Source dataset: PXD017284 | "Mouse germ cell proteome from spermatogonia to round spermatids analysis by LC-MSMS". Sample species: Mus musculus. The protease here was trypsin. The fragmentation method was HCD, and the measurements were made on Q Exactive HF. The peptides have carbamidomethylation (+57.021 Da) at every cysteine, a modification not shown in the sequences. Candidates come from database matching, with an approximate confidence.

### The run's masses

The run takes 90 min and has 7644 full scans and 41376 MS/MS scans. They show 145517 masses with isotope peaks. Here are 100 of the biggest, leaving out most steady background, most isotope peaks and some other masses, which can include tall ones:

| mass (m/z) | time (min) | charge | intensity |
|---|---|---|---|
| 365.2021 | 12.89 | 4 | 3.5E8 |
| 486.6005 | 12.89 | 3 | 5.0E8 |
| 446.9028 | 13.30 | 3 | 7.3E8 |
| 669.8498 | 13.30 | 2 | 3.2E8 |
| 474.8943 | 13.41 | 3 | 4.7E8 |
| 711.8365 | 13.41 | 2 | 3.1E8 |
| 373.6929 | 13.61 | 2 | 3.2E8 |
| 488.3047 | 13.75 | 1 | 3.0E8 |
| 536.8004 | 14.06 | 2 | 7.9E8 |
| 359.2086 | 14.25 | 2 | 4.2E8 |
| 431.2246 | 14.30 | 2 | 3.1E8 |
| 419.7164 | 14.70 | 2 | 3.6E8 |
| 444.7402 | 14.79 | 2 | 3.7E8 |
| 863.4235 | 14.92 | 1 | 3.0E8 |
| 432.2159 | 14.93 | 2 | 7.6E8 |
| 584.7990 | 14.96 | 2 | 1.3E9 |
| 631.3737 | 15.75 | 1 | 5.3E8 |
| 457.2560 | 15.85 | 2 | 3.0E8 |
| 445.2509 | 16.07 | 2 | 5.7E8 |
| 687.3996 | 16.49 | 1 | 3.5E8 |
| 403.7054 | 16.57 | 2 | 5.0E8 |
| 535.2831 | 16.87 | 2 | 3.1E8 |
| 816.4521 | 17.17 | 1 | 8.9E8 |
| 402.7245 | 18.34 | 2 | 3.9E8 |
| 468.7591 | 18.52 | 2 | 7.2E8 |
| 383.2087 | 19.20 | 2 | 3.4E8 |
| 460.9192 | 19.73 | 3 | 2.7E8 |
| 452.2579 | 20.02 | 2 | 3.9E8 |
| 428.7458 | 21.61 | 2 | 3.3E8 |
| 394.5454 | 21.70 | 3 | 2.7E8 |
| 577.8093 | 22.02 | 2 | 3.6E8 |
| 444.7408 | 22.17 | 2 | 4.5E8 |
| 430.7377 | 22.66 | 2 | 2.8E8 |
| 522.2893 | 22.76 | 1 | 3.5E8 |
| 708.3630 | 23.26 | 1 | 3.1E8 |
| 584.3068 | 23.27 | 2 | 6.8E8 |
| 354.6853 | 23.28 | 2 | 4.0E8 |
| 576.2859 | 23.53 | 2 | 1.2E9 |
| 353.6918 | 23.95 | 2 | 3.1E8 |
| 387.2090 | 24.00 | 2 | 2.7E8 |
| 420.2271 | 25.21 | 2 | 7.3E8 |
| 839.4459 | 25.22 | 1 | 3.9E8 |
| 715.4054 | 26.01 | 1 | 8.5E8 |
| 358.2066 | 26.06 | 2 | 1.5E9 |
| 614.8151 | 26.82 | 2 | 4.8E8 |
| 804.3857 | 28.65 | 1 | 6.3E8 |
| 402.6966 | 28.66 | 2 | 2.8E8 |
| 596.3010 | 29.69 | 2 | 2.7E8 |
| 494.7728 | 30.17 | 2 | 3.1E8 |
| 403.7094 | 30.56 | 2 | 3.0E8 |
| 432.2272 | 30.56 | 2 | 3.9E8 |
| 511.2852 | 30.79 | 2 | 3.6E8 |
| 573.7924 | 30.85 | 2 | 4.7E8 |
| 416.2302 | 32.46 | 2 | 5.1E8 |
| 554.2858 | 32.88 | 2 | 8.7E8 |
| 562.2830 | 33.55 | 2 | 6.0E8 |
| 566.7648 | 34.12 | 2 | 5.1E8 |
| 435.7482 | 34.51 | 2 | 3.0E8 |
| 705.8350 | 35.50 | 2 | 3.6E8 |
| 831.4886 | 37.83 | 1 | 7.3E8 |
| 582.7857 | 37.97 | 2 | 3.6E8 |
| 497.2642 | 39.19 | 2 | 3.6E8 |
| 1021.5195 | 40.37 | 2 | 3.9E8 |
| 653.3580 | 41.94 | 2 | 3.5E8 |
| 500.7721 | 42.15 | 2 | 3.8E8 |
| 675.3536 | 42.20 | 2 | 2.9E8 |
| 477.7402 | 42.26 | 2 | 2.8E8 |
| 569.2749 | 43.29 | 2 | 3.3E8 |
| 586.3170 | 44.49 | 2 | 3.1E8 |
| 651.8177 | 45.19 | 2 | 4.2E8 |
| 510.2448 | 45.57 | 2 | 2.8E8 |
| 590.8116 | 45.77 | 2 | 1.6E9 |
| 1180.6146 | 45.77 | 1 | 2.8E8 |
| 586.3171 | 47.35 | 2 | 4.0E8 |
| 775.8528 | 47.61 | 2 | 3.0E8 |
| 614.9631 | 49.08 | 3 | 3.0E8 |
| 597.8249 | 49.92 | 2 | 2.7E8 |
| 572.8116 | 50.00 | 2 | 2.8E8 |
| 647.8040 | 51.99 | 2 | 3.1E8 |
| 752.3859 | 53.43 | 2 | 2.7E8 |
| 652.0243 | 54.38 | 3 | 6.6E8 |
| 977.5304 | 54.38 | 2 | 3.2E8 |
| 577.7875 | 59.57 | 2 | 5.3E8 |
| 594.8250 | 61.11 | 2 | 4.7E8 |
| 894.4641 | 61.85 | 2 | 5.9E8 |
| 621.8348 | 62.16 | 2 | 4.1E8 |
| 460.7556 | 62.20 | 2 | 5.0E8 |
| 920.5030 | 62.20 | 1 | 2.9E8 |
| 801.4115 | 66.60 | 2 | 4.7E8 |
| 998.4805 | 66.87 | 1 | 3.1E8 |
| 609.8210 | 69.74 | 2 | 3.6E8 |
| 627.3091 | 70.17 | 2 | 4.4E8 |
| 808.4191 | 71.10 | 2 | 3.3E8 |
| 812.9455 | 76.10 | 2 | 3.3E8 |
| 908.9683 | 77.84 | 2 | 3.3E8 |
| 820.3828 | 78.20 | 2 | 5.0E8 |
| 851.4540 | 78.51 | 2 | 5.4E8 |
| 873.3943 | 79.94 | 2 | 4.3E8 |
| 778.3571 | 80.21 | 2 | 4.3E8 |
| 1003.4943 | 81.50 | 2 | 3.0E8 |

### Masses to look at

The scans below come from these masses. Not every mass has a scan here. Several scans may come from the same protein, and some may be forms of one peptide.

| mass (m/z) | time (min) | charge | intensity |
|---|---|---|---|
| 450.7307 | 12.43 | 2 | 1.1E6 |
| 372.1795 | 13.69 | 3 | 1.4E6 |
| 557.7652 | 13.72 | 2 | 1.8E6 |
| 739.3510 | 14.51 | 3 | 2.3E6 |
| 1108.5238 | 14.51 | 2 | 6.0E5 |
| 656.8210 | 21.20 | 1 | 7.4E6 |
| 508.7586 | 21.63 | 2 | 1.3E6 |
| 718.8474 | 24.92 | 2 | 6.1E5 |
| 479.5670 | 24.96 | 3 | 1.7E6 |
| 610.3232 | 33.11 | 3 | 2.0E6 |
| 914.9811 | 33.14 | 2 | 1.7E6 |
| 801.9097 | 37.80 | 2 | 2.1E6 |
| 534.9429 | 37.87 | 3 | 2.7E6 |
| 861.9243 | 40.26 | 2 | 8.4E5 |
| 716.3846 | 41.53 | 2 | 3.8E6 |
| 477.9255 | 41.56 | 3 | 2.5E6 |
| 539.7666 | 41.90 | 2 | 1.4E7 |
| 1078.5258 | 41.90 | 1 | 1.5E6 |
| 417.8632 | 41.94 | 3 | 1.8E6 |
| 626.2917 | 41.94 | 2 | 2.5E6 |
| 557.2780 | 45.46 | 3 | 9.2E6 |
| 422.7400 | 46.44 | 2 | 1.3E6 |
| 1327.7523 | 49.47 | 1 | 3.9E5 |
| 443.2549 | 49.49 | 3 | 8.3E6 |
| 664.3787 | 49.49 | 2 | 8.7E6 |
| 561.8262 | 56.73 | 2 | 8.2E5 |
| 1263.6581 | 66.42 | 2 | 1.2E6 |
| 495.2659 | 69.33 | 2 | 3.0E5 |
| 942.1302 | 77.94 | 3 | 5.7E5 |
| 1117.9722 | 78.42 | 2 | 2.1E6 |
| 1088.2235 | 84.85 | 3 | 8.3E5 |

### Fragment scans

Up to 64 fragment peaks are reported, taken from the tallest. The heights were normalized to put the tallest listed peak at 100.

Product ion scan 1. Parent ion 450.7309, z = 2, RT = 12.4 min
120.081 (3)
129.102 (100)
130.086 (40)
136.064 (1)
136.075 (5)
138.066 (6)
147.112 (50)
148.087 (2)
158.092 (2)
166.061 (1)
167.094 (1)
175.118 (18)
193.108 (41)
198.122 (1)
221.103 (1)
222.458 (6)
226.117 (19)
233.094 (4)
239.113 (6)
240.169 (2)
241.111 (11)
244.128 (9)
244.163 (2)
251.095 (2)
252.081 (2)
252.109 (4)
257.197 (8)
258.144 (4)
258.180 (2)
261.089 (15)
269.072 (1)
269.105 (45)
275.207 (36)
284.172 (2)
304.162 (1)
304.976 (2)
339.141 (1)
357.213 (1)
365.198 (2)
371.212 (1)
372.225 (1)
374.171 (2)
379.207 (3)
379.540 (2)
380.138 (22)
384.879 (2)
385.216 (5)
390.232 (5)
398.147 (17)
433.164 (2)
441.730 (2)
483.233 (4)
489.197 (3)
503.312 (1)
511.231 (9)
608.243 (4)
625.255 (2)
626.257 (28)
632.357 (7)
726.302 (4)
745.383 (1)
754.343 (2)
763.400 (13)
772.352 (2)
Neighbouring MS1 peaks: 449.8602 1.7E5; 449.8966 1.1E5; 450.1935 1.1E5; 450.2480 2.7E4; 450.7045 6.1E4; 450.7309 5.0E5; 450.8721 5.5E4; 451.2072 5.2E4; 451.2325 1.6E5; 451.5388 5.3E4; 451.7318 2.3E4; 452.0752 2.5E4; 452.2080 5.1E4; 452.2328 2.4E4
Fragment annotation:
m/z 147.112: y1 +K
m/z 275.207: y2 +K
m/z 390.232: y3 +D
m/z 503.312: y4 +I
m/z 632.357: y5 +E
m/z 763.400: y6 +M
m/z 269.105: b2 +HM
m/z 398.147: b3 +E
m/z 511.231: b4 +I
m/z 626.257: b5 +D
m/z 754.343: b6 +K
m/z 129.102: y1-H2O
m/z 130.086: y1-NH3
m/z 257.197: y2-H2O
m/z 258.180: y2-NH3
m/z 372.225: y3-H2O
m/z 745.383: y6-H2O
m/z 251.095: b2-H2O
m/z 380.138: b3-H2O
m/z 608.243: b5-H2O
m/z 241.111: a2
m/z 483.233: a4
m/z 441.730: p-H2O++
m/z 233.094: int. ME-CO
m/z 244.128: int. DK
m/z 261.089: int. ME
m/z 357.213: int. IDK
m/z 374.171: int. MEI
m/z 489.197: int. MEID
Peptide: HMEIDKK, 99%

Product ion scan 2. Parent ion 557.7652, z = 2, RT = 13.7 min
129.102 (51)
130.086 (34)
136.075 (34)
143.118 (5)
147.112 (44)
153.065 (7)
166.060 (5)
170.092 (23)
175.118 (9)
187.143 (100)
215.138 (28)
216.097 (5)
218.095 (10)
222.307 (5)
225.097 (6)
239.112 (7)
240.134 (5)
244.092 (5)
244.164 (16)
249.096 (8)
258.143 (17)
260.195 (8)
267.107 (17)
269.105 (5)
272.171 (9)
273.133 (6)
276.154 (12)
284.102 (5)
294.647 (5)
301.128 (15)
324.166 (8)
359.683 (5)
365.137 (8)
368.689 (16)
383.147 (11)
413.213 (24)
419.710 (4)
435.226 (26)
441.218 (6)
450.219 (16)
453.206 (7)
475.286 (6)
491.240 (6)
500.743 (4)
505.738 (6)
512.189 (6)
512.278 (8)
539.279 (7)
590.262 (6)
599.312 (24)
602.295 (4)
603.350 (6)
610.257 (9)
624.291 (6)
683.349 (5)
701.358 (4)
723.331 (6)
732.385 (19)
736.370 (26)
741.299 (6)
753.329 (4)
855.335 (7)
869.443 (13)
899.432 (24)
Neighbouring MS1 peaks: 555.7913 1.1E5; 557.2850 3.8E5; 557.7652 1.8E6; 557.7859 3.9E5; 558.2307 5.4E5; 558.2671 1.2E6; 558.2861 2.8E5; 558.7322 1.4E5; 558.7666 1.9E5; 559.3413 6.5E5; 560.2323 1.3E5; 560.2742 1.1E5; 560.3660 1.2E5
Fragment annotation:
m/z 147.112: y1 +K
m/z 260.195: y2 +I
m/z 475.286: y4 +TN
m/z 603.350: y5 +Q
m/z 732.385: y6 +E
m/z 869.443: y7 +H
m/z 435.226: y7++
m/z 500.743: y8++ +M
m/z 383.147: b3 +NMH
m/z 512.189: b4 +E
m/z 741.299: b6 +QT
m/z 855.335: b7 +N
m/z 129.102: y1-H2O
m/z 130.086: y1-NH3
m/z 365.137: b3-H2O
m/z 218.095: a2
Peptide: NMHEQTNIK, 99%
Probable co-eluting peptide: TLYHSVHEK/2 at m/z 557.28, with b2 215.138, y2 276.154, y3 413.213, y4 512.278, y5 599.312, b5 602.295, b6 701.358, y6 736.370, y7 899.432

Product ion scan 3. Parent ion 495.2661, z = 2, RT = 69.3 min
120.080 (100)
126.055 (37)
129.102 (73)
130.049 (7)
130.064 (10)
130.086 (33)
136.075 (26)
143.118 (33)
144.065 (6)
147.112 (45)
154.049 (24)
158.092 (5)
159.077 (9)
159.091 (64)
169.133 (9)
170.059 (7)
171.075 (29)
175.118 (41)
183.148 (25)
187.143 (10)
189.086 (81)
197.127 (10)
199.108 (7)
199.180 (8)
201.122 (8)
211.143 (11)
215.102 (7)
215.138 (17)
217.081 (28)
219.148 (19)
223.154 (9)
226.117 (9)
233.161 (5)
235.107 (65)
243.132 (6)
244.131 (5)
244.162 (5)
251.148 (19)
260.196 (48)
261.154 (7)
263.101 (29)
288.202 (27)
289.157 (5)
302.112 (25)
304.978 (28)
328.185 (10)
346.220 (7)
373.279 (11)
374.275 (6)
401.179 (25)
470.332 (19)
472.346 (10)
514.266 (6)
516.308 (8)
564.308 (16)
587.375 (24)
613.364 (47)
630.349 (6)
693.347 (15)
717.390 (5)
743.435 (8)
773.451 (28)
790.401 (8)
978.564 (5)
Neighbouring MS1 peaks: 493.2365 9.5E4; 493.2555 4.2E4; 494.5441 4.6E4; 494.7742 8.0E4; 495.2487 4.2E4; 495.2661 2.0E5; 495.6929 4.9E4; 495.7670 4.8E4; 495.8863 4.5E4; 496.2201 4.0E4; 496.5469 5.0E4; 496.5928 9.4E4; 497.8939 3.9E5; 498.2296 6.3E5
Fragment annotation:
m/z 147.112: y1 +K
m/z 260.196: y2 +L
m/z 373.279: y3 +L
m/z 472.346: y4 +V
m/z 587.375: y5 +D
m/z 773.451: y6 +W
m/z 217.081: b2 +SE
m/z 129.102: y1-H2O
m/z 130.086: y1-NH3
m/z 189.086: a2
m/z 328.185: int. DVL
m/z 401.179: int. WDV
m/z 514.266: int. WDVL
m/z 159.091: imm(W)
Peptide: SEWDVLLK, 99%

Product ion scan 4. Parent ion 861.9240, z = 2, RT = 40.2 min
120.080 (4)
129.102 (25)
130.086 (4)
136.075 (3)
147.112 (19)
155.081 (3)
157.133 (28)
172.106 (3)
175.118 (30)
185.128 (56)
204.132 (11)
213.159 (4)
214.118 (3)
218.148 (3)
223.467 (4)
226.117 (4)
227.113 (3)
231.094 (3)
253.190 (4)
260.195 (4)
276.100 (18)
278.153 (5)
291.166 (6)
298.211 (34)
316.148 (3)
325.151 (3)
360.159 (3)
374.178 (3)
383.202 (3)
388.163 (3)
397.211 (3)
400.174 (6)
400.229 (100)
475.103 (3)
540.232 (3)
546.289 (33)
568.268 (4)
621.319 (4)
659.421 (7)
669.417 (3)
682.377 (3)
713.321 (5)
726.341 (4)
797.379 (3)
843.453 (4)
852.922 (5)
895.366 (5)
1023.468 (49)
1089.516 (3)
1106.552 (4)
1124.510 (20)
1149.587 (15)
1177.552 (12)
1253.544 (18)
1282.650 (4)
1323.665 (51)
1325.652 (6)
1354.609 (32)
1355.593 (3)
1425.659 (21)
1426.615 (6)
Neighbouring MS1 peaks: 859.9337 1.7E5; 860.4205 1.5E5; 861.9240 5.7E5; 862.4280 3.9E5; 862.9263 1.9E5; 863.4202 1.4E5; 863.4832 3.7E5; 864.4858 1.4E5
Fragment annotation: nothing assigned
Peptide: not identified

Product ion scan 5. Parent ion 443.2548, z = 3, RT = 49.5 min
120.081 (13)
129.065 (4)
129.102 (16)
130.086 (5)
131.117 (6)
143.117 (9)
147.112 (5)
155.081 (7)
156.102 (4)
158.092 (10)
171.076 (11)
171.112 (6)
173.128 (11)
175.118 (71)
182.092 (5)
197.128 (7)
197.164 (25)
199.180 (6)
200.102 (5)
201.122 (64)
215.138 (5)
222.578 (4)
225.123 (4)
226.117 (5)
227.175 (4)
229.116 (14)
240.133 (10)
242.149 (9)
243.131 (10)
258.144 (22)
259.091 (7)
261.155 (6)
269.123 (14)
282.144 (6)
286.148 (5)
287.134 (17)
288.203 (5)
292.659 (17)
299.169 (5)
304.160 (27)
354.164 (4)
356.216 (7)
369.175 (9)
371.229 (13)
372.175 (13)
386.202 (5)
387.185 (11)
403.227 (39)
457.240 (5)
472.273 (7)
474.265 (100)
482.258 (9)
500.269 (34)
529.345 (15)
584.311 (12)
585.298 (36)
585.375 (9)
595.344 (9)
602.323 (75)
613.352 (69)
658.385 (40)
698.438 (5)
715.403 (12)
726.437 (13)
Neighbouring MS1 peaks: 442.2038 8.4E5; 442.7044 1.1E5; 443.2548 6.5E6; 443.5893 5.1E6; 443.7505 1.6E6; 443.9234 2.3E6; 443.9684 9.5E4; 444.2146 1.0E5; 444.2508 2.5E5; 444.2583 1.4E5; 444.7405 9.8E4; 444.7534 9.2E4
Fragment annotation:
m/z 175.118: y1 +R
m/z 304.160: y2 +E
m/z 403.227: y3 +V
m/z 474.265: y4 +A
m/z 602.323: y5 +Q
m/z 715.403: y6 +I
m/z 258.144: b2 +KE
m/z 387.185: b3 +E
m/z 500.269: b4 +L
m/z 613.352: b5 +L
m/z 726.437: b6 +I
m/z 158.092: y1-NH3
m/z 286.148: y2-H2O
m/z 287.134: y2-NH3
m/z 386.202: y3-NH3
m/z 457.240: y4-NH3
m/z 584.311: y5-H2O
m/z 585.298: y5-NH3
m/z 292.659: y5-H2O++
m/z 240.133: b2-H2O
m/z 369.175: b3-H2O
m/z 482.258: b4-H2O
m/z 595.344: b5-H2O
m/z 472.273: a4
m/z 698.438: a6
m/z 143.117: int. AV-CO
m/z 171.112: int. AV
m/z 199.180: int. LL-CO
m/z 200.102: int. QA
m/z 201.122: int. VE-CO
m/z 215.138: int. EL-CO
m/z 225.123: int. EL-H2O
m/z 227.175: int. LL
m/z 229.116: int. VE
m/z 242.149: int. IQ
m/z 243.131: int. EL
m/z 259.091: int. EE
m/z 299.169: int. QAV
m/z 354.164: int. EEL-H2O
m/z 356.216: int. ELL
m/z 372.175: int. EEL
Peptide: KEELLIQAVER, 99%

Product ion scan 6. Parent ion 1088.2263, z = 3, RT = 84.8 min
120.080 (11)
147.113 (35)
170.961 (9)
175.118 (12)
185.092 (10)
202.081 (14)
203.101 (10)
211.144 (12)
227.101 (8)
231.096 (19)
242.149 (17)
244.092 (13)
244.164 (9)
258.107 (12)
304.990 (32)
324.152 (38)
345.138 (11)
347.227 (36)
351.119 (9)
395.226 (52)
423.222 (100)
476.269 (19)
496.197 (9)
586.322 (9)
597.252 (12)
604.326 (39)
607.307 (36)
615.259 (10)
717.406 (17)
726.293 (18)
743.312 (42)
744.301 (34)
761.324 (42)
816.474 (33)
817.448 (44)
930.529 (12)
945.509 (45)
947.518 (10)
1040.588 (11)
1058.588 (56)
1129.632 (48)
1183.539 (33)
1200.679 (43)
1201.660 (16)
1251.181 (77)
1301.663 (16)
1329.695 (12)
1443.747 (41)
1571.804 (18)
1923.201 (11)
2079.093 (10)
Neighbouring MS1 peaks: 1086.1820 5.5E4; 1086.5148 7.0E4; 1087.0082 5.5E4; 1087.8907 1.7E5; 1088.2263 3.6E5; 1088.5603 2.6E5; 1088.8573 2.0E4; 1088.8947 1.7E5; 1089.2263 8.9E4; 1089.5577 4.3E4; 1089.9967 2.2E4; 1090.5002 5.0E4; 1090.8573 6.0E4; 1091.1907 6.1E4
Fragment annotation:
m/z 147.113: y1 +K
m/z 347.227: y3 +SI
m/z 476.269: y4 +E
m/z 604.326: y5 +Q
m/z 717.406: y6 +L
m/z 816.474: y7 +V
m/z 945.509: y8 +E
m/z 1058.588: y9 +L
m/z 1129.632: y10 +A
m/z 1200.679: y11 +A
m/z 1329.695: y12 +E
m/z 1443.747: y13 +N
m/z 1571.804: y14 +Q
m/z 2079.093: y19
m/z 1251.181: y23++
m/z 231.096: b2 +TE
m/z 345.138: b3 +N
m/z 761.324: b7
m/z 1183.539: b11
m/z 586.322: y5-H2O
m/z 1040.588: y9-H2O
m/z 615.259: b6-NH3
m/z 743.312: b7-H2O
m/z 744.301: b7-NH3
m/z 203.101: a2
m/z 185.092: int. PS
m/z 202.081: int. NS
m/z 211.144: int. PI
m/z 227.101: int. EP
m/z 242.149: int. LQ
m/z 244.092: int. EN
m/z 258.107: int. QE
m/z 324.152: int. EPP
m/z 395.226: int. PSPI
m/z 423.222: int. PPEV
m/z 607.307: int. PPEVPS
Peptide: TENSSLEPPEVPSPILQNEAALEVLQESIK via the M+1 peak, 99%

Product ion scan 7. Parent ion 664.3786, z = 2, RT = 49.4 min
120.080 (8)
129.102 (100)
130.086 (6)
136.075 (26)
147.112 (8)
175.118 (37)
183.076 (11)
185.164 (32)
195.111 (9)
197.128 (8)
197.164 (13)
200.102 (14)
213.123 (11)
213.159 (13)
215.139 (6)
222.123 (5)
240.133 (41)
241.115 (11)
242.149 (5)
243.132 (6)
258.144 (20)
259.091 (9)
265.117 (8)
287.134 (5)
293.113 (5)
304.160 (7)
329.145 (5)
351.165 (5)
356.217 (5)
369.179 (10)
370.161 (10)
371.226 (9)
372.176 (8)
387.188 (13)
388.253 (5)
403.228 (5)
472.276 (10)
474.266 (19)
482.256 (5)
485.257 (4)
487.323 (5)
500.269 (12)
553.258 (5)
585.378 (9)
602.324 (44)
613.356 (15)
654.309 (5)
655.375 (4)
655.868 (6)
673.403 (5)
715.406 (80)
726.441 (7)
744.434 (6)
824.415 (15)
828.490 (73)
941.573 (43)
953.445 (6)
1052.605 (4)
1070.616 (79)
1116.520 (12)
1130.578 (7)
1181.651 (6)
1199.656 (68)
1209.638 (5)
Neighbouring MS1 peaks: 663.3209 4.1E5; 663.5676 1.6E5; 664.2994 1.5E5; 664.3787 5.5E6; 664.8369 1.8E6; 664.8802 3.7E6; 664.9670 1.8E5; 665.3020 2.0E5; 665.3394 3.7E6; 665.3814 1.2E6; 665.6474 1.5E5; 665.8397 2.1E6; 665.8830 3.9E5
Same neutral mass as scan 5, at another charge and at about the same time. The peaks in common include scan 5's b5, b6, y1, y2, y3, y4, y5 and y6.
Fragment annotation:
m/z 175.118: y1 +R
m/z 304.160: y2 +E
m/z 403.228: y3 +V
m/z 474.266: y4 +A
m/z 602.324: y5 +Q
m/z 715.406: y6 +I
m/z 828.490: y7 +L
m/z 941.573: y8 +L
m/z 1070.616: y9 +E
m/z 1199.656: y10 +E
m/z 258.144: b2 +KE
m/z 387.188: b3 +E
m/z 500.269: b4 +L
m/z 613.356: b5 +L
m/z 726.441: b6 +I
m/z 287.134: y2-NH3
m/z 1052.605: y9-H2O
m/z 1181.651: y10-H2O
m/z 240.133: b2-H2O
m/z 241.115: b2-NH3
m/z 369.179: b3-H2O
m/z 370.161: b3-NH3
m/z 482.256: b4-H2O
m/z 472.276: a4
m/z 655.375: p-H2O++
m/z 655.868: p-NH3++
m/z 215.139: int. EL-CO
m/z 242.149: int. IQ
m/z 243.132: int. EL
m/z 259.091: int. EE
m/z 356.217: int. ELL
m/z 372.176: int. EEL
m/z 485.257: int. EELL
Peptide: KEELLIQAVER, 99%
Probable co-eluting peptide: AQEEQAWVQLK/2 at m/z 665.34, with y1 147.112, b2 200.102, b3 329.145, y3 388.253, y4 487.323, y5 673.403, y6 744.434, y9 1130.578

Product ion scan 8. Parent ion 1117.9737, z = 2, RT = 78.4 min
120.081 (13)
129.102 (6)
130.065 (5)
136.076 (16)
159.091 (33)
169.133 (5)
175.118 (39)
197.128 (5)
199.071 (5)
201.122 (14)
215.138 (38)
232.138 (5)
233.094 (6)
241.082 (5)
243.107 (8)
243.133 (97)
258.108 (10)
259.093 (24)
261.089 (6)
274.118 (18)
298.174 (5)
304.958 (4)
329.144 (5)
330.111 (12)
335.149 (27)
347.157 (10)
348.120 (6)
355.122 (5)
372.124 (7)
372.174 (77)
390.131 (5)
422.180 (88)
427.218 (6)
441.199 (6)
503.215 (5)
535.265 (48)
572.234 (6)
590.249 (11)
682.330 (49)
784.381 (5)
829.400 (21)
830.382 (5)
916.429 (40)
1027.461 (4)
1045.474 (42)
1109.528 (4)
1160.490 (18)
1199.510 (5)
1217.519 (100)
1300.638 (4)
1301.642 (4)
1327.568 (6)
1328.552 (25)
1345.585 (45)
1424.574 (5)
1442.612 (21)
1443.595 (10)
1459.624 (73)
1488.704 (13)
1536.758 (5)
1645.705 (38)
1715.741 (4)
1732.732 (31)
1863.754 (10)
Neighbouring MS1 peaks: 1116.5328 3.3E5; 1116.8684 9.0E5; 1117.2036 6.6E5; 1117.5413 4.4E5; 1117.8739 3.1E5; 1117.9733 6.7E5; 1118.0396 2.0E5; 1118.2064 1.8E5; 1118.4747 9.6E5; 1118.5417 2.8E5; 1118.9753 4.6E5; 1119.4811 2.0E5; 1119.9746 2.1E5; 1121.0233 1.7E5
Fragment annotation:
m/z 175.118: y1 +R
m/z 335.149: y2 +C
m/z 422.180: y3 +S
m/z 535.265: y4 +L
m/z 682.330: y5 +F
m/z 829.400: y6 +F
m/z 916.429: y7 +S
m/z 1045.474: y8 +E
m/z 1160.490: y9 +D
m/z 1217.519: y10 +G
m/z 1345.585: y11 +Q
m/z 1459.624: y12 +N
m/z 1645.705: y13 +W
m/z 1732.732: y14 +S
m/z 1863.754: y15 +M
m/z 243.133: b2 +LE
m/z 372.174: b3 +E
m/z 503.215: b4 +M
m/z 590.249: b5 +S
m/z 1027.461: y8-H2O
m/z 1199.510: y10-H2O
m/z 1327.568: y11-H2O
m/z 1328.552: y11-NH3
m/z 572.234: b5-H2O
m/z 215.138: a2
m/z 201.122: int. LS
m/z 233.094: int. EM-CO
m/z 241.082: int. EE-H2O
m/z 243.107: int. NQ
m/z 259.093: int. EE
m/z 261.089: int. EM
m/z 274.118: int. SW
m/z 330.111: int. EMS-H2O
m/z 348.120: int. EMS
m/z 390.131: int. EEM
m/z 120.081: imm(F)
m/z 159.091: imm(W)
Peptide: LEEMSWNQGDESFFLSCR, 99%

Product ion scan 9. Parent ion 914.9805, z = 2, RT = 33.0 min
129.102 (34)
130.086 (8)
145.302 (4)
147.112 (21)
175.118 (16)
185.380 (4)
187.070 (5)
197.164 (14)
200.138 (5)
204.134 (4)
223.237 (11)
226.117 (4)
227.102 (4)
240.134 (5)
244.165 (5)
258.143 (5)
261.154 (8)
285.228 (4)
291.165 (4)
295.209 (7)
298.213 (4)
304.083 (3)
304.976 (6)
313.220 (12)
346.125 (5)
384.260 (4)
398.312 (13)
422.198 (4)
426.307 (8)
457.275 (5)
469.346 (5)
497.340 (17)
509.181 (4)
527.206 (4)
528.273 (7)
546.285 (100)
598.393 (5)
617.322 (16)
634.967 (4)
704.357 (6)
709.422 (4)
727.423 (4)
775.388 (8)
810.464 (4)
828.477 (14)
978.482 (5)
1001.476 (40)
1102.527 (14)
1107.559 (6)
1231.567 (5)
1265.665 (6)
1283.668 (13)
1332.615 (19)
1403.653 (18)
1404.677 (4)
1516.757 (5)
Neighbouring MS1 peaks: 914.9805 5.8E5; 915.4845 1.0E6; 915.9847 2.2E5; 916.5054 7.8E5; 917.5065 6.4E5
Fragment annotation:
m/z 147.112: y1 +K
m/z 204.134: y2 +G
m/z 291.165: y3 +S
m/z 546.285: y6 +PGT
m/z 617.322: y7 +A
m/z 704.357: y8 +S
m/z 775.388: y9 +A
m/z 1001.476: y11 +PE
m/z 1102.527: y12 +T
m/z 1231.567: y13 +E
m/z 1332.615: y14 +T
m/z 1403.653: y15 +A
m/z 1516.757: y16 +L
m/z 200.138: b2 +KA
m/z 313.220: b3 +L
m/z 426.307: b4 +L
m/z 497.340: b5 +A
m/z 598.393: b6 +T
m/z 727.423: b7 +E
m/z 828.477: b8 +T
m/z 1283.668: b13
m/z 129.102: y1-H2O
m/z 130.086: y1-NH3
m/z 528.273: y6-H2O
m/z 295.209: b3-H2O
m/z 709.422: b7-H2O
m/z 810.464: b8-H2O
m/z 1265.665: b13-H2O
m/z 285.228: a3
m/z 398.312: a4
m/z 469.346: a5
m/z 226.117: int. APG
m/z 227.102: int. PE
Peptide: KALLATETPEASAPGTSGK, 99%

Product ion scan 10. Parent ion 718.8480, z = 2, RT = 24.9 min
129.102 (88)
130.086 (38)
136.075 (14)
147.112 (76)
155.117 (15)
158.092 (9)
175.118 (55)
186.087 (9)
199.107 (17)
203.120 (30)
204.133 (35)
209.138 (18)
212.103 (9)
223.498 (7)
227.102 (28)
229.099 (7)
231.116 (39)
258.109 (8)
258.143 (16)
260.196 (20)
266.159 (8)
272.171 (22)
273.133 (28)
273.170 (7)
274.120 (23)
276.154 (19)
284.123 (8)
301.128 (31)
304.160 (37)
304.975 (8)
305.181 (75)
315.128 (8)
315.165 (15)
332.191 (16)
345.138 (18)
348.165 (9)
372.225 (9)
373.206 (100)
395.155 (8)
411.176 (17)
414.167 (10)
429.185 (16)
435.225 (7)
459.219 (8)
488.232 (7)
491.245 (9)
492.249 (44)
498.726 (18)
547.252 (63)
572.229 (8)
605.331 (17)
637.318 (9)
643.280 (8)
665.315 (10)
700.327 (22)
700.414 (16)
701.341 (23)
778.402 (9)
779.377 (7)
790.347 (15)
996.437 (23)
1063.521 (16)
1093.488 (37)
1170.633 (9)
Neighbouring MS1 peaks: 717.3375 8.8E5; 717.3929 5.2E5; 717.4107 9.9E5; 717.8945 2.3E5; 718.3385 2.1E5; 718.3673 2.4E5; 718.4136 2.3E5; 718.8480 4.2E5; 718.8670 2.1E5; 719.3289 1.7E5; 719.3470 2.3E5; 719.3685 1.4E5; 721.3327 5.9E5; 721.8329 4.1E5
Fragment annotation:
m/z 175.118: y1 +R
m/z 304.160: y2 +E
m/z 643.280: y5 +HSD
m/z 996.437: y9
m/z 498.726: y9++
m/z 1093.488: y10 +P
m/z 547.252: y10++
m/z 231.116: b2 +VM
m/z 158.092: y1-NH3
m/z 203.120: a2
Peptide: VMLPPGAQHSDER, 99%
Probable co-eluting peptide: HYQHVLAVDPEK/2 at m/z 718.37, with y1 147.112, y2 276.154, b2 301.128, y3 373.206, b3 429.185, y4 488.232, b5 665.315, b9 1063.521

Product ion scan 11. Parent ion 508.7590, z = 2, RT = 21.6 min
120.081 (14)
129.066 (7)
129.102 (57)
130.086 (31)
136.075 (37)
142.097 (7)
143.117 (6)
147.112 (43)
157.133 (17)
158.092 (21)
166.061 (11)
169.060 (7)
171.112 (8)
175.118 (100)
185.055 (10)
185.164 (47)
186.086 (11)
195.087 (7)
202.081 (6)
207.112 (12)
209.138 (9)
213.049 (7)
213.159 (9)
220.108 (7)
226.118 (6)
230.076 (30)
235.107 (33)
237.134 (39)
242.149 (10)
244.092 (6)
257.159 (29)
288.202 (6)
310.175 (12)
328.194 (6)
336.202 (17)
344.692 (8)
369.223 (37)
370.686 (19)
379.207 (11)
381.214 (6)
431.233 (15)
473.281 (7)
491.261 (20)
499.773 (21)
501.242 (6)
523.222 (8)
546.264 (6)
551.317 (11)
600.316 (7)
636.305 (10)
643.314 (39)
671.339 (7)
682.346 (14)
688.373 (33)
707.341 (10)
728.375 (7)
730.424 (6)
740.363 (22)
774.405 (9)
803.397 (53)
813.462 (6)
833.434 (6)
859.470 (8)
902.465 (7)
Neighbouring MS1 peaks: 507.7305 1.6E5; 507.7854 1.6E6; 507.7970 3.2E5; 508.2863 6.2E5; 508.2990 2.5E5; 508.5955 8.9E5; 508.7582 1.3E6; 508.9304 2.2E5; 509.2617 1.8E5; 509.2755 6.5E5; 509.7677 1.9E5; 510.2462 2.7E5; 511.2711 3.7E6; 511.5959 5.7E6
Fragment annotation:
m/z 147.112: y1 +K
m/z 310.175: y2 +Y
m/z 381.214: y3 +A
m/z 551.317: y5 +GL
m/z 688.373: y6 +H
m/z 344.692: y6++
m/z 230.076: b2 +DN
m/z 523.222: b5 +VHG
m/z 636.305: b6 +L
m/z 707.341: b7 +A
m/z 129.102: y1-H2O
m/z 130.086: y1-NH3
m/z 671.339: y6-NH3
m/z 213.049: b2-NH3
m/z 202.081: a2
m/z 242.149: int. GLA
m/z 379.207: int. HGLA
m/z 136.075: imm(Y)
Peptide: DNVHGLAYK, 99%

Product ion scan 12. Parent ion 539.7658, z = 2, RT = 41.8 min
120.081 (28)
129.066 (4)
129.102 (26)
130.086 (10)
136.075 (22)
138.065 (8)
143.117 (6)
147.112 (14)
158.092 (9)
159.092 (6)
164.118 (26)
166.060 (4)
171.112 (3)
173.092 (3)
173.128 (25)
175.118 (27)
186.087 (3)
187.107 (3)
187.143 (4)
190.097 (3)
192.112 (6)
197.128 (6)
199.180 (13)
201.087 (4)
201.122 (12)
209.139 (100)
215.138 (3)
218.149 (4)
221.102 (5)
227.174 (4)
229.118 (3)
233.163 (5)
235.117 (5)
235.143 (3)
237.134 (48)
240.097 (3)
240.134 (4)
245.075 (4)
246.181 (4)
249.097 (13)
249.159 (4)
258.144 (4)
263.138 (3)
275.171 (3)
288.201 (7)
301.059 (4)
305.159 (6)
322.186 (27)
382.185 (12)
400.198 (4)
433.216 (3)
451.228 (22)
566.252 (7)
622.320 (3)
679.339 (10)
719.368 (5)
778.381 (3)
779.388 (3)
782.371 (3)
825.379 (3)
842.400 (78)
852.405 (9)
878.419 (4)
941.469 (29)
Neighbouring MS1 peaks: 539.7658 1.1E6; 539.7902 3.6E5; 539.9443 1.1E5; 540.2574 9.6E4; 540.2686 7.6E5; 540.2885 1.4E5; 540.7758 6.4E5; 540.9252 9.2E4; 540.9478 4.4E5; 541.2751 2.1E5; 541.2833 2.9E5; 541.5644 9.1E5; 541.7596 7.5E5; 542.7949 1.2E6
Fragment annotation:
m/z 175.118: y1 +R
m/z 322.186: y2 +F
m/z 451.228: y3 +E
m/z 566.252: y4 +D
m/z 679.339: y5 +L
m/z 842.400: y6 +Y
m/z 941.469: y7 +V
m/z 237.134: b2 +HV
m/z 400.198: b3 +Y
m/z 158.092: y1-NH3
m/z 305.159: y2-NH3
m/z 433.216: y3-H2O
m/z 825.379: y6-NH3
m/z 382.185: b3-H2O
m/z 209.139: a2
m/z 201.122: int. LD-CO
m/z 229.118: int. LD
m/z 235.143: int. VY-CO
m/z 245.075: int. DE
m/z 263.138: int. VY
m/z 120.081: imm(F)
m/z 136.075: imm(Y)
Peptide: HVYLDEFR, 99%

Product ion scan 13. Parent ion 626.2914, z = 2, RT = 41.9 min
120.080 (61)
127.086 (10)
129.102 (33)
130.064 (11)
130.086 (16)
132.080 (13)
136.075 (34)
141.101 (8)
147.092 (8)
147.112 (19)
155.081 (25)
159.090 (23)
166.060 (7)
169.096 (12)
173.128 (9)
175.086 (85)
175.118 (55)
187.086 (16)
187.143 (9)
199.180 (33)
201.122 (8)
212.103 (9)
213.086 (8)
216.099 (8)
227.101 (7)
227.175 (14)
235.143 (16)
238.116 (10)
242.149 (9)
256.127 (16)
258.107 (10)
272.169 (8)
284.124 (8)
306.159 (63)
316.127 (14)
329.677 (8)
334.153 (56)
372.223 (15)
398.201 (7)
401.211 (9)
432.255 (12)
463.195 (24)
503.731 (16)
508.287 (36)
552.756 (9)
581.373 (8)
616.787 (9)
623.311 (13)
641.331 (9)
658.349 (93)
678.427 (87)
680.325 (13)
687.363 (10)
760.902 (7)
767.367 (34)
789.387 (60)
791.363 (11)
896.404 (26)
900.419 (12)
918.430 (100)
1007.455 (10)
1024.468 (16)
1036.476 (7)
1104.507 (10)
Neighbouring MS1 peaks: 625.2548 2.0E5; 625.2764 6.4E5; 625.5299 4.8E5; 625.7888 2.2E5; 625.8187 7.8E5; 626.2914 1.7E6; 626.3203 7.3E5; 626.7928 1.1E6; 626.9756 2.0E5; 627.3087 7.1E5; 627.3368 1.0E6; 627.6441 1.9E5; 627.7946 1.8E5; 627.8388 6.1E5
Fragment annotation:
m/z 175.118: y1 +R
m/z 432.255: y3 +KE
m/z 658.349: y5 +PE
m/z 329.677: y5++
m/z 789.387: y6 +M
m/z 918.430: y7 +E
m/z 1104.507: y8 +W
m/z 552.756: y8++
m/z 334.153: b2 +FW
m/z 463.195: b3 +E
m/z 900.419: y7-H2O
m/z 306.159: a2
m/z 227.101: int. PE
m/z 316.127: int. WE
m/z 120.080: imm(F)
m/z 159.090: imm(W)
Peptide: FWEMPEKER, 99%

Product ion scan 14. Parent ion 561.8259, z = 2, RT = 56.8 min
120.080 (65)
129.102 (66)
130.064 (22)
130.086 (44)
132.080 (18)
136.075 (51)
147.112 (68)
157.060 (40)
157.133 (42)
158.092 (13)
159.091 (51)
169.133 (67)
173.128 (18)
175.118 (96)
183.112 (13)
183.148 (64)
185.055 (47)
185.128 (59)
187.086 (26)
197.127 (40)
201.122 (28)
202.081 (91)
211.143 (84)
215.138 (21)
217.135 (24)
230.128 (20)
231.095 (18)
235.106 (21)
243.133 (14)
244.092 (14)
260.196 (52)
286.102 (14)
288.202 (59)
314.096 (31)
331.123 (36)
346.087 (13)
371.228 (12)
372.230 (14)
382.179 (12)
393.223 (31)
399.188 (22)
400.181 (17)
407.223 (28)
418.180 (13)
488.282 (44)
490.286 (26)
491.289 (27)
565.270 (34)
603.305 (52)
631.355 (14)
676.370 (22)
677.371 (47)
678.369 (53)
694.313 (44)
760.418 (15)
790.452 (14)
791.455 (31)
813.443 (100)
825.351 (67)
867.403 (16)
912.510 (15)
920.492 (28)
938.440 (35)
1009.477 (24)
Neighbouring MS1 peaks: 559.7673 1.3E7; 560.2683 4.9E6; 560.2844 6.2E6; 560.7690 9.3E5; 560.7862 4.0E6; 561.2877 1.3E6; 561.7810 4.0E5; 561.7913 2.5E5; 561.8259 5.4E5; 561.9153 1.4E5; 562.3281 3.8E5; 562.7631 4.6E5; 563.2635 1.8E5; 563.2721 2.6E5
Fragment annotation:
m/z 175.118: y1 +R
m/z 288.202: y2 +L
m/z 488.282: y4 +AE
m/z 603.305: y5 +N(+0.98)
m/z 813.443: y7 +PI
m/z 407.223: y7++
m/z 912.510: y8 +V
m/z 211.143: b2 +IP
m/z 158.092: y1-NH3
m/z 183.148: a2
Peptide: IPVPIN(+0.98)AELR, 99%

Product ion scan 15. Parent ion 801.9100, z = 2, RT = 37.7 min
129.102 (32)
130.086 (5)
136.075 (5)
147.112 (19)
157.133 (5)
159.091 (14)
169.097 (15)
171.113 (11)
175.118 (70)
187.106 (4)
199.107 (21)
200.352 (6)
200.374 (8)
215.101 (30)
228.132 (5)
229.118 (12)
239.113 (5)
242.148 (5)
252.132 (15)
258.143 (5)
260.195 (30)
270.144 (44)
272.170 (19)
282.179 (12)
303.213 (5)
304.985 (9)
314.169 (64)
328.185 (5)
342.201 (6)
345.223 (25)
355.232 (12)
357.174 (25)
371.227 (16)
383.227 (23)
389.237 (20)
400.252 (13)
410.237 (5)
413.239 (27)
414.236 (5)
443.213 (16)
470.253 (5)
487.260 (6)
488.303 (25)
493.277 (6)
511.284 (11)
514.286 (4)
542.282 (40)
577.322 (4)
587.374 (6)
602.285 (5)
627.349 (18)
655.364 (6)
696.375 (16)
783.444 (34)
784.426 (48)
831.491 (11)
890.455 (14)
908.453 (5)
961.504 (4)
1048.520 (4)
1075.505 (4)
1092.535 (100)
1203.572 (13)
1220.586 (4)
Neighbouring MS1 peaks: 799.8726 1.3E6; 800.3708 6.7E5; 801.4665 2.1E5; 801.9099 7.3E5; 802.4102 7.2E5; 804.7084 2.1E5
Fragment annotation:
m/z 175.118: y1 +R
m/z 345.223: y3 +GL
m/z 696.375: y6 +VHN(+0.98)
m/z 908.453: y8 +PD
m/z 1092.535: y10 +PS
m/z 1220.586: y11 +Q
m/z 199.107: b2 +TP
m/z 270.144: b3 +A
m/z 383.227: b4 +L
m/z 511.284: b5 +Q
m/z 1075.505: y10-NH3
m/z 1203.572: y11-NH3
m/z 602.285: y11-NH3++
m/z 252.132: b3-H2O
m/z 493.277: b5-H2O
m/z 171.113: a2
m/z 242.148: a3
m/z 355.232: a4
m/z 282.179: int. PAL
m/z 410.237: int. PALQ
Peptide: TPALQPSPDVHN(+0.98)GLR, 95%

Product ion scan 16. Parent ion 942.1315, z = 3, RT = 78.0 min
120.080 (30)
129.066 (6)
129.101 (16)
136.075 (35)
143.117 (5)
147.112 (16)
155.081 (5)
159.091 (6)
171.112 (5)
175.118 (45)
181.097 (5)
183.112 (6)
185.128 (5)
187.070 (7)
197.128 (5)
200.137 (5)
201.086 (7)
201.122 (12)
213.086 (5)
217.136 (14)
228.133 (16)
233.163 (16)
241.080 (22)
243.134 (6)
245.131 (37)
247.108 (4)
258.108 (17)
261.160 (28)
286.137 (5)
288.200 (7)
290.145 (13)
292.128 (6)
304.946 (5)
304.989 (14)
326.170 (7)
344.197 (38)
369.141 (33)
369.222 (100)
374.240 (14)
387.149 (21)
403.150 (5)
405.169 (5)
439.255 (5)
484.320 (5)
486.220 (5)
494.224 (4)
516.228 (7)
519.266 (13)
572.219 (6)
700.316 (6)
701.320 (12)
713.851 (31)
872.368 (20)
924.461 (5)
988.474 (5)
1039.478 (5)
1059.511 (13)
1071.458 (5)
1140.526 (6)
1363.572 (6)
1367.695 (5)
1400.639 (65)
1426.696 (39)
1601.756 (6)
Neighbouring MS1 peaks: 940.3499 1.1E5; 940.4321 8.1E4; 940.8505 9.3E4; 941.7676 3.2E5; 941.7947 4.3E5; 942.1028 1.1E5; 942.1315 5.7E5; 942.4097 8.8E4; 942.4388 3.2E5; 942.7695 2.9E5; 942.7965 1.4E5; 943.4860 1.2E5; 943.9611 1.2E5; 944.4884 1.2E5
Fragment annotation:
m/z 175.118: y1 +R
m/z 519.266: y4 +WAS
m/z 988.474: y8
m/z 1059.511: y9 +A
m/z 1400.639: y12 +PED
m/z 387.149: b3 +EEQ
m/z 486.220: b4 +V
m/z 241.080: b2-H2O
m/z 369.141: b3-H2O
m/z 326.170: int. PVE
m/z 439.255: int. PVEL
m/z 159.091: imm(W)
Peptide: EEQVQGPVELLSIPEDAPEKDWASR via the M+2 peak, 90%

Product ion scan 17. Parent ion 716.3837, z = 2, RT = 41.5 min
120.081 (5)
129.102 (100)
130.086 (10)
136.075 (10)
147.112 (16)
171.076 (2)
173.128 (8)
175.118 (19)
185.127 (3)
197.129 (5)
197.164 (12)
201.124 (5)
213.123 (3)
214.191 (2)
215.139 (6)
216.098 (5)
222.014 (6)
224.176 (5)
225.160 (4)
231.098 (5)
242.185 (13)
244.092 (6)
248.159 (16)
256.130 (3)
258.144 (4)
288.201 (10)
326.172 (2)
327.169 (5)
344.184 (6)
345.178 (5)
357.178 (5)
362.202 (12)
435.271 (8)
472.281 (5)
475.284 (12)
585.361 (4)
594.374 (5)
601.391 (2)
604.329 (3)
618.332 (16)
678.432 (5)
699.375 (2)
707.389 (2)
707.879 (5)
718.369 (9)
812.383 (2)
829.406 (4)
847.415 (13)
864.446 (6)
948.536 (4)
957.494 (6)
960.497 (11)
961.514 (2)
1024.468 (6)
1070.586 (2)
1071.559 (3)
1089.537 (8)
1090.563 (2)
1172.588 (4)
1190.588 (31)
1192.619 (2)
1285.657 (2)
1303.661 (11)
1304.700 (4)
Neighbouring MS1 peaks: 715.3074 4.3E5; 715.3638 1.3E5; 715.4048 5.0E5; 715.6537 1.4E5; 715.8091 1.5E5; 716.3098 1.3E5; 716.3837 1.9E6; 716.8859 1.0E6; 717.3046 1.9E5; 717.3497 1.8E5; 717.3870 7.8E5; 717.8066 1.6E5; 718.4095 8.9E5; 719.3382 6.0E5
Fragment annotation:
m/z 147.112: y1 +K
m/z 248.159: y2 +T
m/z 362.202: y3 +N
m/z 475.284: y4 +L
m/z 604.329: y5 +E
m/z 718.369: y6 +N
m/z 847.415: y7 +E
m/z 960.497: y8 +L
m/z 1089.537: y9 +E
m/z 1190.588: y10 +T
m/z 1303.661: y11 +L
m/z 242.185: b2 +KL
m/z 472.281: b4 +TE
m/z 585.361: b5 +L
m/z 957.494: b8 +ENE
m/z 1285.657: b11 +LNT
m/z 129.102: y1-H2O
m/z 130.086: y1-NH3
m/z 345.178: y3-NH3
m/z 829.406: y7-H2O
m/z 1172.588: y10-H2O
m/z 224.176: b2-H2O
m/z 225.160: b2-NH3
m/z 214.191: a2
m/z 707.389: p-H2O++
m/z 707.879: p-NH3++
m/z 197.129: int. LT-H2O
m/z 215.139: int. LT
m/z 216.098: int. NT
m/z 231.098: int. TE
m/z 244.092: int. EN
m/z 357.178: int. LEN
Peptide: KLTELENELNTK, 99%

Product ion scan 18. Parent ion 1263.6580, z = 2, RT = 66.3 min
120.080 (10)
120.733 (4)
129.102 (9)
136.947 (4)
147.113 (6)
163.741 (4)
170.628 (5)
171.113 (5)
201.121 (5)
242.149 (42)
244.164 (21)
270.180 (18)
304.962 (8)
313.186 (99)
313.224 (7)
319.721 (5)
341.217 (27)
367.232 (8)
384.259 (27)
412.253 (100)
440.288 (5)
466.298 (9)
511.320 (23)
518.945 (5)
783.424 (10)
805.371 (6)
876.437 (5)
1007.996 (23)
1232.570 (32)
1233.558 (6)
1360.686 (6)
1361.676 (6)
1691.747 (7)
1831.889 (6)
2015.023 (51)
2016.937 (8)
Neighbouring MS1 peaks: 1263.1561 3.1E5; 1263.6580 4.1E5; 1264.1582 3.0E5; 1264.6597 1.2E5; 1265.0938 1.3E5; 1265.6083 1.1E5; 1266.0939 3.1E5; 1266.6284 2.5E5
Fragment annotation:
m/z 147.113: y1 +K
m/z 244.164: y2 +P
m/z 1232.570: y11
m/z 1360.686: y12 +K
m/z 1691.747: y15 +SED
m/z 1007.996: y18++ +PLL
m/z 242.149: b3 +AAV
m/z 313.186: b4 +A
m/z 412.253: b5 +V
m/z 511.320: b6 +V
m/z 129.102: y1-H2O
m/z 384.259: a5
m/z 171.113: int. AV
m/z 201.121: int. LS
m/z 270.180: int. VAV
m/z 341.217: int. AVAV
m/z 367.232: int. AVVP
Peptide: AAVAVVPLLSEDKPVTMSETENPK via the M+1 peak, 90%

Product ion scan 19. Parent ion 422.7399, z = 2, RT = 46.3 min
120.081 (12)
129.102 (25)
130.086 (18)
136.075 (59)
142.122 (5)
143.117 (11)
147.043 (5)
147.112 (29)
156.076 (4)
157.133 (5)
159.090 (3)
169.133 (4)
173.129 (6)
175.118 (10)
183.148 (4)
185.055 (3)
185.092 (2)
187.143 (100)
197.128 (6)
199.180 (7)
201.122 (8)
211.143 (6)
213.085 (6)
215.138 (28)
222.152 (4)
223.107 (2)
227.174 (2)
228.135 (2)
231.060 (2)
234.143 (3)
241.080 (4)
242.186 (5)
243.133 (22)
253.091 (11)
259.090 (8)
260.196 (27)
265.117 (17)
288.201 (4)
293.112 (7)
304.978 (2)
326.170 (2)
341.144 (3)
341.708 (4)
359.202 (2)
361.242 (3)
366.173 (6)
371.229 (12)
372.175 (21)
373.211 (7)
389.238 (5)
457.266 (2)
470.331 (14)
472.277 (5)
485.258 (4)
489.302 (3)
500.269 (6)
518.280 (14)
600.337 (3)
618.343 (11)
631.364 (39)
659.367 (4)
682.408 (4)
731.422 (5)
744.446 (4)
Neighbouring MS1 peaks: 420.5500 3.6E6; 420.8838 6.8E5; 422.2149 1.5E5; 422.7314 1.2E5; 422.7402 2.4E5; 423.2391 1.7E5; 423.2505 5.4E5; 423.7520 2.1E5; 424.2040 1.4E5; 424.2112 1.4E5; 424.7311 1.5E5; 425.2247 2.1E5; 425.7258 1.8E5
Fragment annotation:
m/z 147.112: y1 +K
m/z 260.196: y2 +L
m/z 361.242: y3 +T
m/z 489.302: y4 +Q
m/z 618.343: y5 +E
m/z 731.422: y6 +L
m/z 129.102: y1-H2O
m/z 130.086: y1-NH3
m/z 242.186: y2-H2O
m/z 472.277: y4-NH3
m/z 600.337: y5-H2O
Peptide: (+42.01)-ALEQTLK, 99%

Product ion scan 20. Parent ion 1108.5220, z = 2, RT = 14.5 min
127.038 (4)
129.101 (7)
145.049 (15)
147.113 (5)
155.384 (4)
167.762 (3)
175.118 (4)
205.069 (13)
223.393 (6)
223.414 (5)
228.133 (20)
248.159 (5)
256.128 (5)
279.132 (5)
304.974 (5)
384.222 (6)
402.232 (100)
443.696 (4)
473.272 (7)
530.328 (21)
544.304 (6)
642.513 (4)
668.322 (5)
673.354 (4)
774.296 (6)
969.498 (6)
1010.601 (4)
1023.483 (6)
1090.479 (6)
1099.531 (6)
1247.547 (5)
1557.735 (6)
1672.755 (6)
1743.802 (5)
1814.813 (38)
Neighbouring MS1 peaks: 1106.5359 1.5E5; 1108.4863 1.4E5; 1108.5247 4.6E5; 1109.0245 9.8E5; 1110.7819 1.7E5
Fragment annotation:
m/z 147.113: y1 +K
m/z 248.159: y2 +T
m/z 402.232: y4 +PG
m/z 473.272: y5 +A
m/z 544.304: y6 +A
m/z 673.354: y7 +E
m/z 969.498: y10 +PQA
m/z 1557.735: y16
m/z 228.133: b2 +VQ
m/z 1247.547: b12
m/z 1672.755: b16
m/z 1743.802: b17 +A
m/z 1814.813: b18 +A
m/z 129.101: y1-H2O
m/z 384.222: y4-H2O
m/z 1099.531: p-H2O++
m/z 256.128: int. PGT
Peptide: VQQSSESSGNSRPQAEAAPGTK, 90%

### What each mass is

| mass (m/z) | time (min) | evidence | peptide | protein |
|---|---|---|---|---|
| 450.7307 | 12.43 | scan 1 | HMEIDKK | Zc3h11a |
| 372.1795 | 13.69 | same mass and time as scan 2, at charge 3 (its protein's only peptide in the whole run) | NMHEQTNIK | Pitpnc1 (rests on one peptide) |
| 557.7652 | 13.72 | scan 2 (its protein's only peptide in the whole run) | NMHEQTNIK | Pitpnc1 (rests on one peptide) |
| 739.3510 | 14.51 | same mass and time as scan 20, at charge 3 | VQQSSESSGNSRPQAEAAPGTK | Zc3h11a |
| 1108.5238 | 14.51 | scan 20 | VQQSSESSGNSRPQAEAAPGTK | Zc3h11a |
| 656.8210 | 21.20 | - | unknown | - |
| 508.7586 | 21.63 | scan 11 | DNVHGLAYK | Gpatch1 |
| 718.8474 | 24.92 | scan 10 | VMLPPGAQHSDER | Afdn |
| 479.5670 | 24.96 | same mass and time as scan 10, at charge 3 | VMLPPGAQHSDER | Afdn |
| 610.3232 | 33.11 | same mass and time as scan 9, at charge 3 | KALLATETPEASAPGTSGK | Rsl1d1 |
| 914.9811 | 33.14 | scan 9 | KALLATETPEASAPGTSGK | Rsl1d1 |
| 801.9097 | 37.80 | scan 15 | TPALQPSPDVHN(+0.98)GLR | Zc3h11a |
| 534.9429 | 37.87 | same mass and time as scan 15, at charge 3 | TPALQPSPDVHN(+0.98)GLR | Zc3h11a |
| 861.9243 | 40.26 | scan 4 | unknown | - |
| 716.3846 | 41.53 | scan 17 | KLTELENELNTK | Afdn |
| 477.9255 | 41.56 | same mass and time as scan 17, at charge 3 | KLTELENELNTK | Afdn |
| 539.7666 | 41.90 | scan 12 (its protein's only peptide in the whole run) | HVYLDEFR | Tcl1a (rests on one peptide) |
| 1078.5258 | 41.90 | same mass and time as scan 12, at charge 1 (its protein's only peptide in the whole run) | HVYLDEFR | Tcl1a (rests on one peptide) |
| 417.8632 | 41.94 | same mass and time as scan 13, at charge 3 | FWEMPEKER | Esf1 |
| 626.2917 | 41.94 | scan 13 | FWEMPEKER | Esf1 |
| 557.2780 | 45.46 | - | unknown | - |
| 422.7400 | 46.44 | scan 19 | (+42.01)-ALEQTLK | Dnajc24 |
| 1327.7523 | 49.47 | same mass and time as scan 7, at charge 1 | KEELLIQAVER | Esf1 |
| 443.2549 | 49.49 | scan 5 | KEELLIQAVER | Esf1 |
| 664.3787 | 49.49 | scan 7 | KEELLIQAVER | Esf1 |
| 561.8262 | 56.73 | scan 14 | IPVPIN(+0.98)AELR | Btaf1 |
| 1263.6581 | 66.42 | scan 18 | AAVAVVPLLSEDKPVTMSETENPK via the M+1 peak | Zc3h11a |
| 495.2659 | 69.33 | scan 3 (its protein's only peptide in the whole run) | SEWDVLLK | Amd1 (or a close relative) (rests on one peptide) |
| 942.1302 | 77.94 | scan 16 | EEQVQGPVELLSIPEDAPEKDWASR via the M+2 peak | Esf1 |
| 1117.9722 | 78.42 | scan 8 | LEEMSWNQGDESFFLSCR | Dnajc24 |
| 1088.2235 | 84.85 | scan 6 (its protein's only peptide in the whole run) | TENSSLEPPEVPSPILQNEAALEVLQESIK via the M+1 peak | Taf5l (rests on one peptide) |

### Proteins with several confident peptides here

- Scans 1, 15, 18 and 20: 4 peptides of Zinc finger CCCH domain-containing protein 11A (Zc3h11a, Q6NZF1). These scans cover residues 54-60, 179-193, 461-482 and 682-705 of its 792 residues.
- Scans 5, 7, 13 and 16: 3 peptides of ESF1 homolog (Esf1, Q3V1V3). These scans cover residues 22-30, 390-414 and 794-804 of its 845 residues.
- Scans 8 and 19: 2 peptides of DnaJ homolog subfamily C member 24 (Dnajc24, Q91ZF0). These scans cover residues 2-8 and 98-115 of its 148 residues.
- Scans 10 and 17: 2 peptides of Afadin (Afdn, Q9QZQ1). These scans cover residues 300-312 and 1809-1820 of its 1820 residues.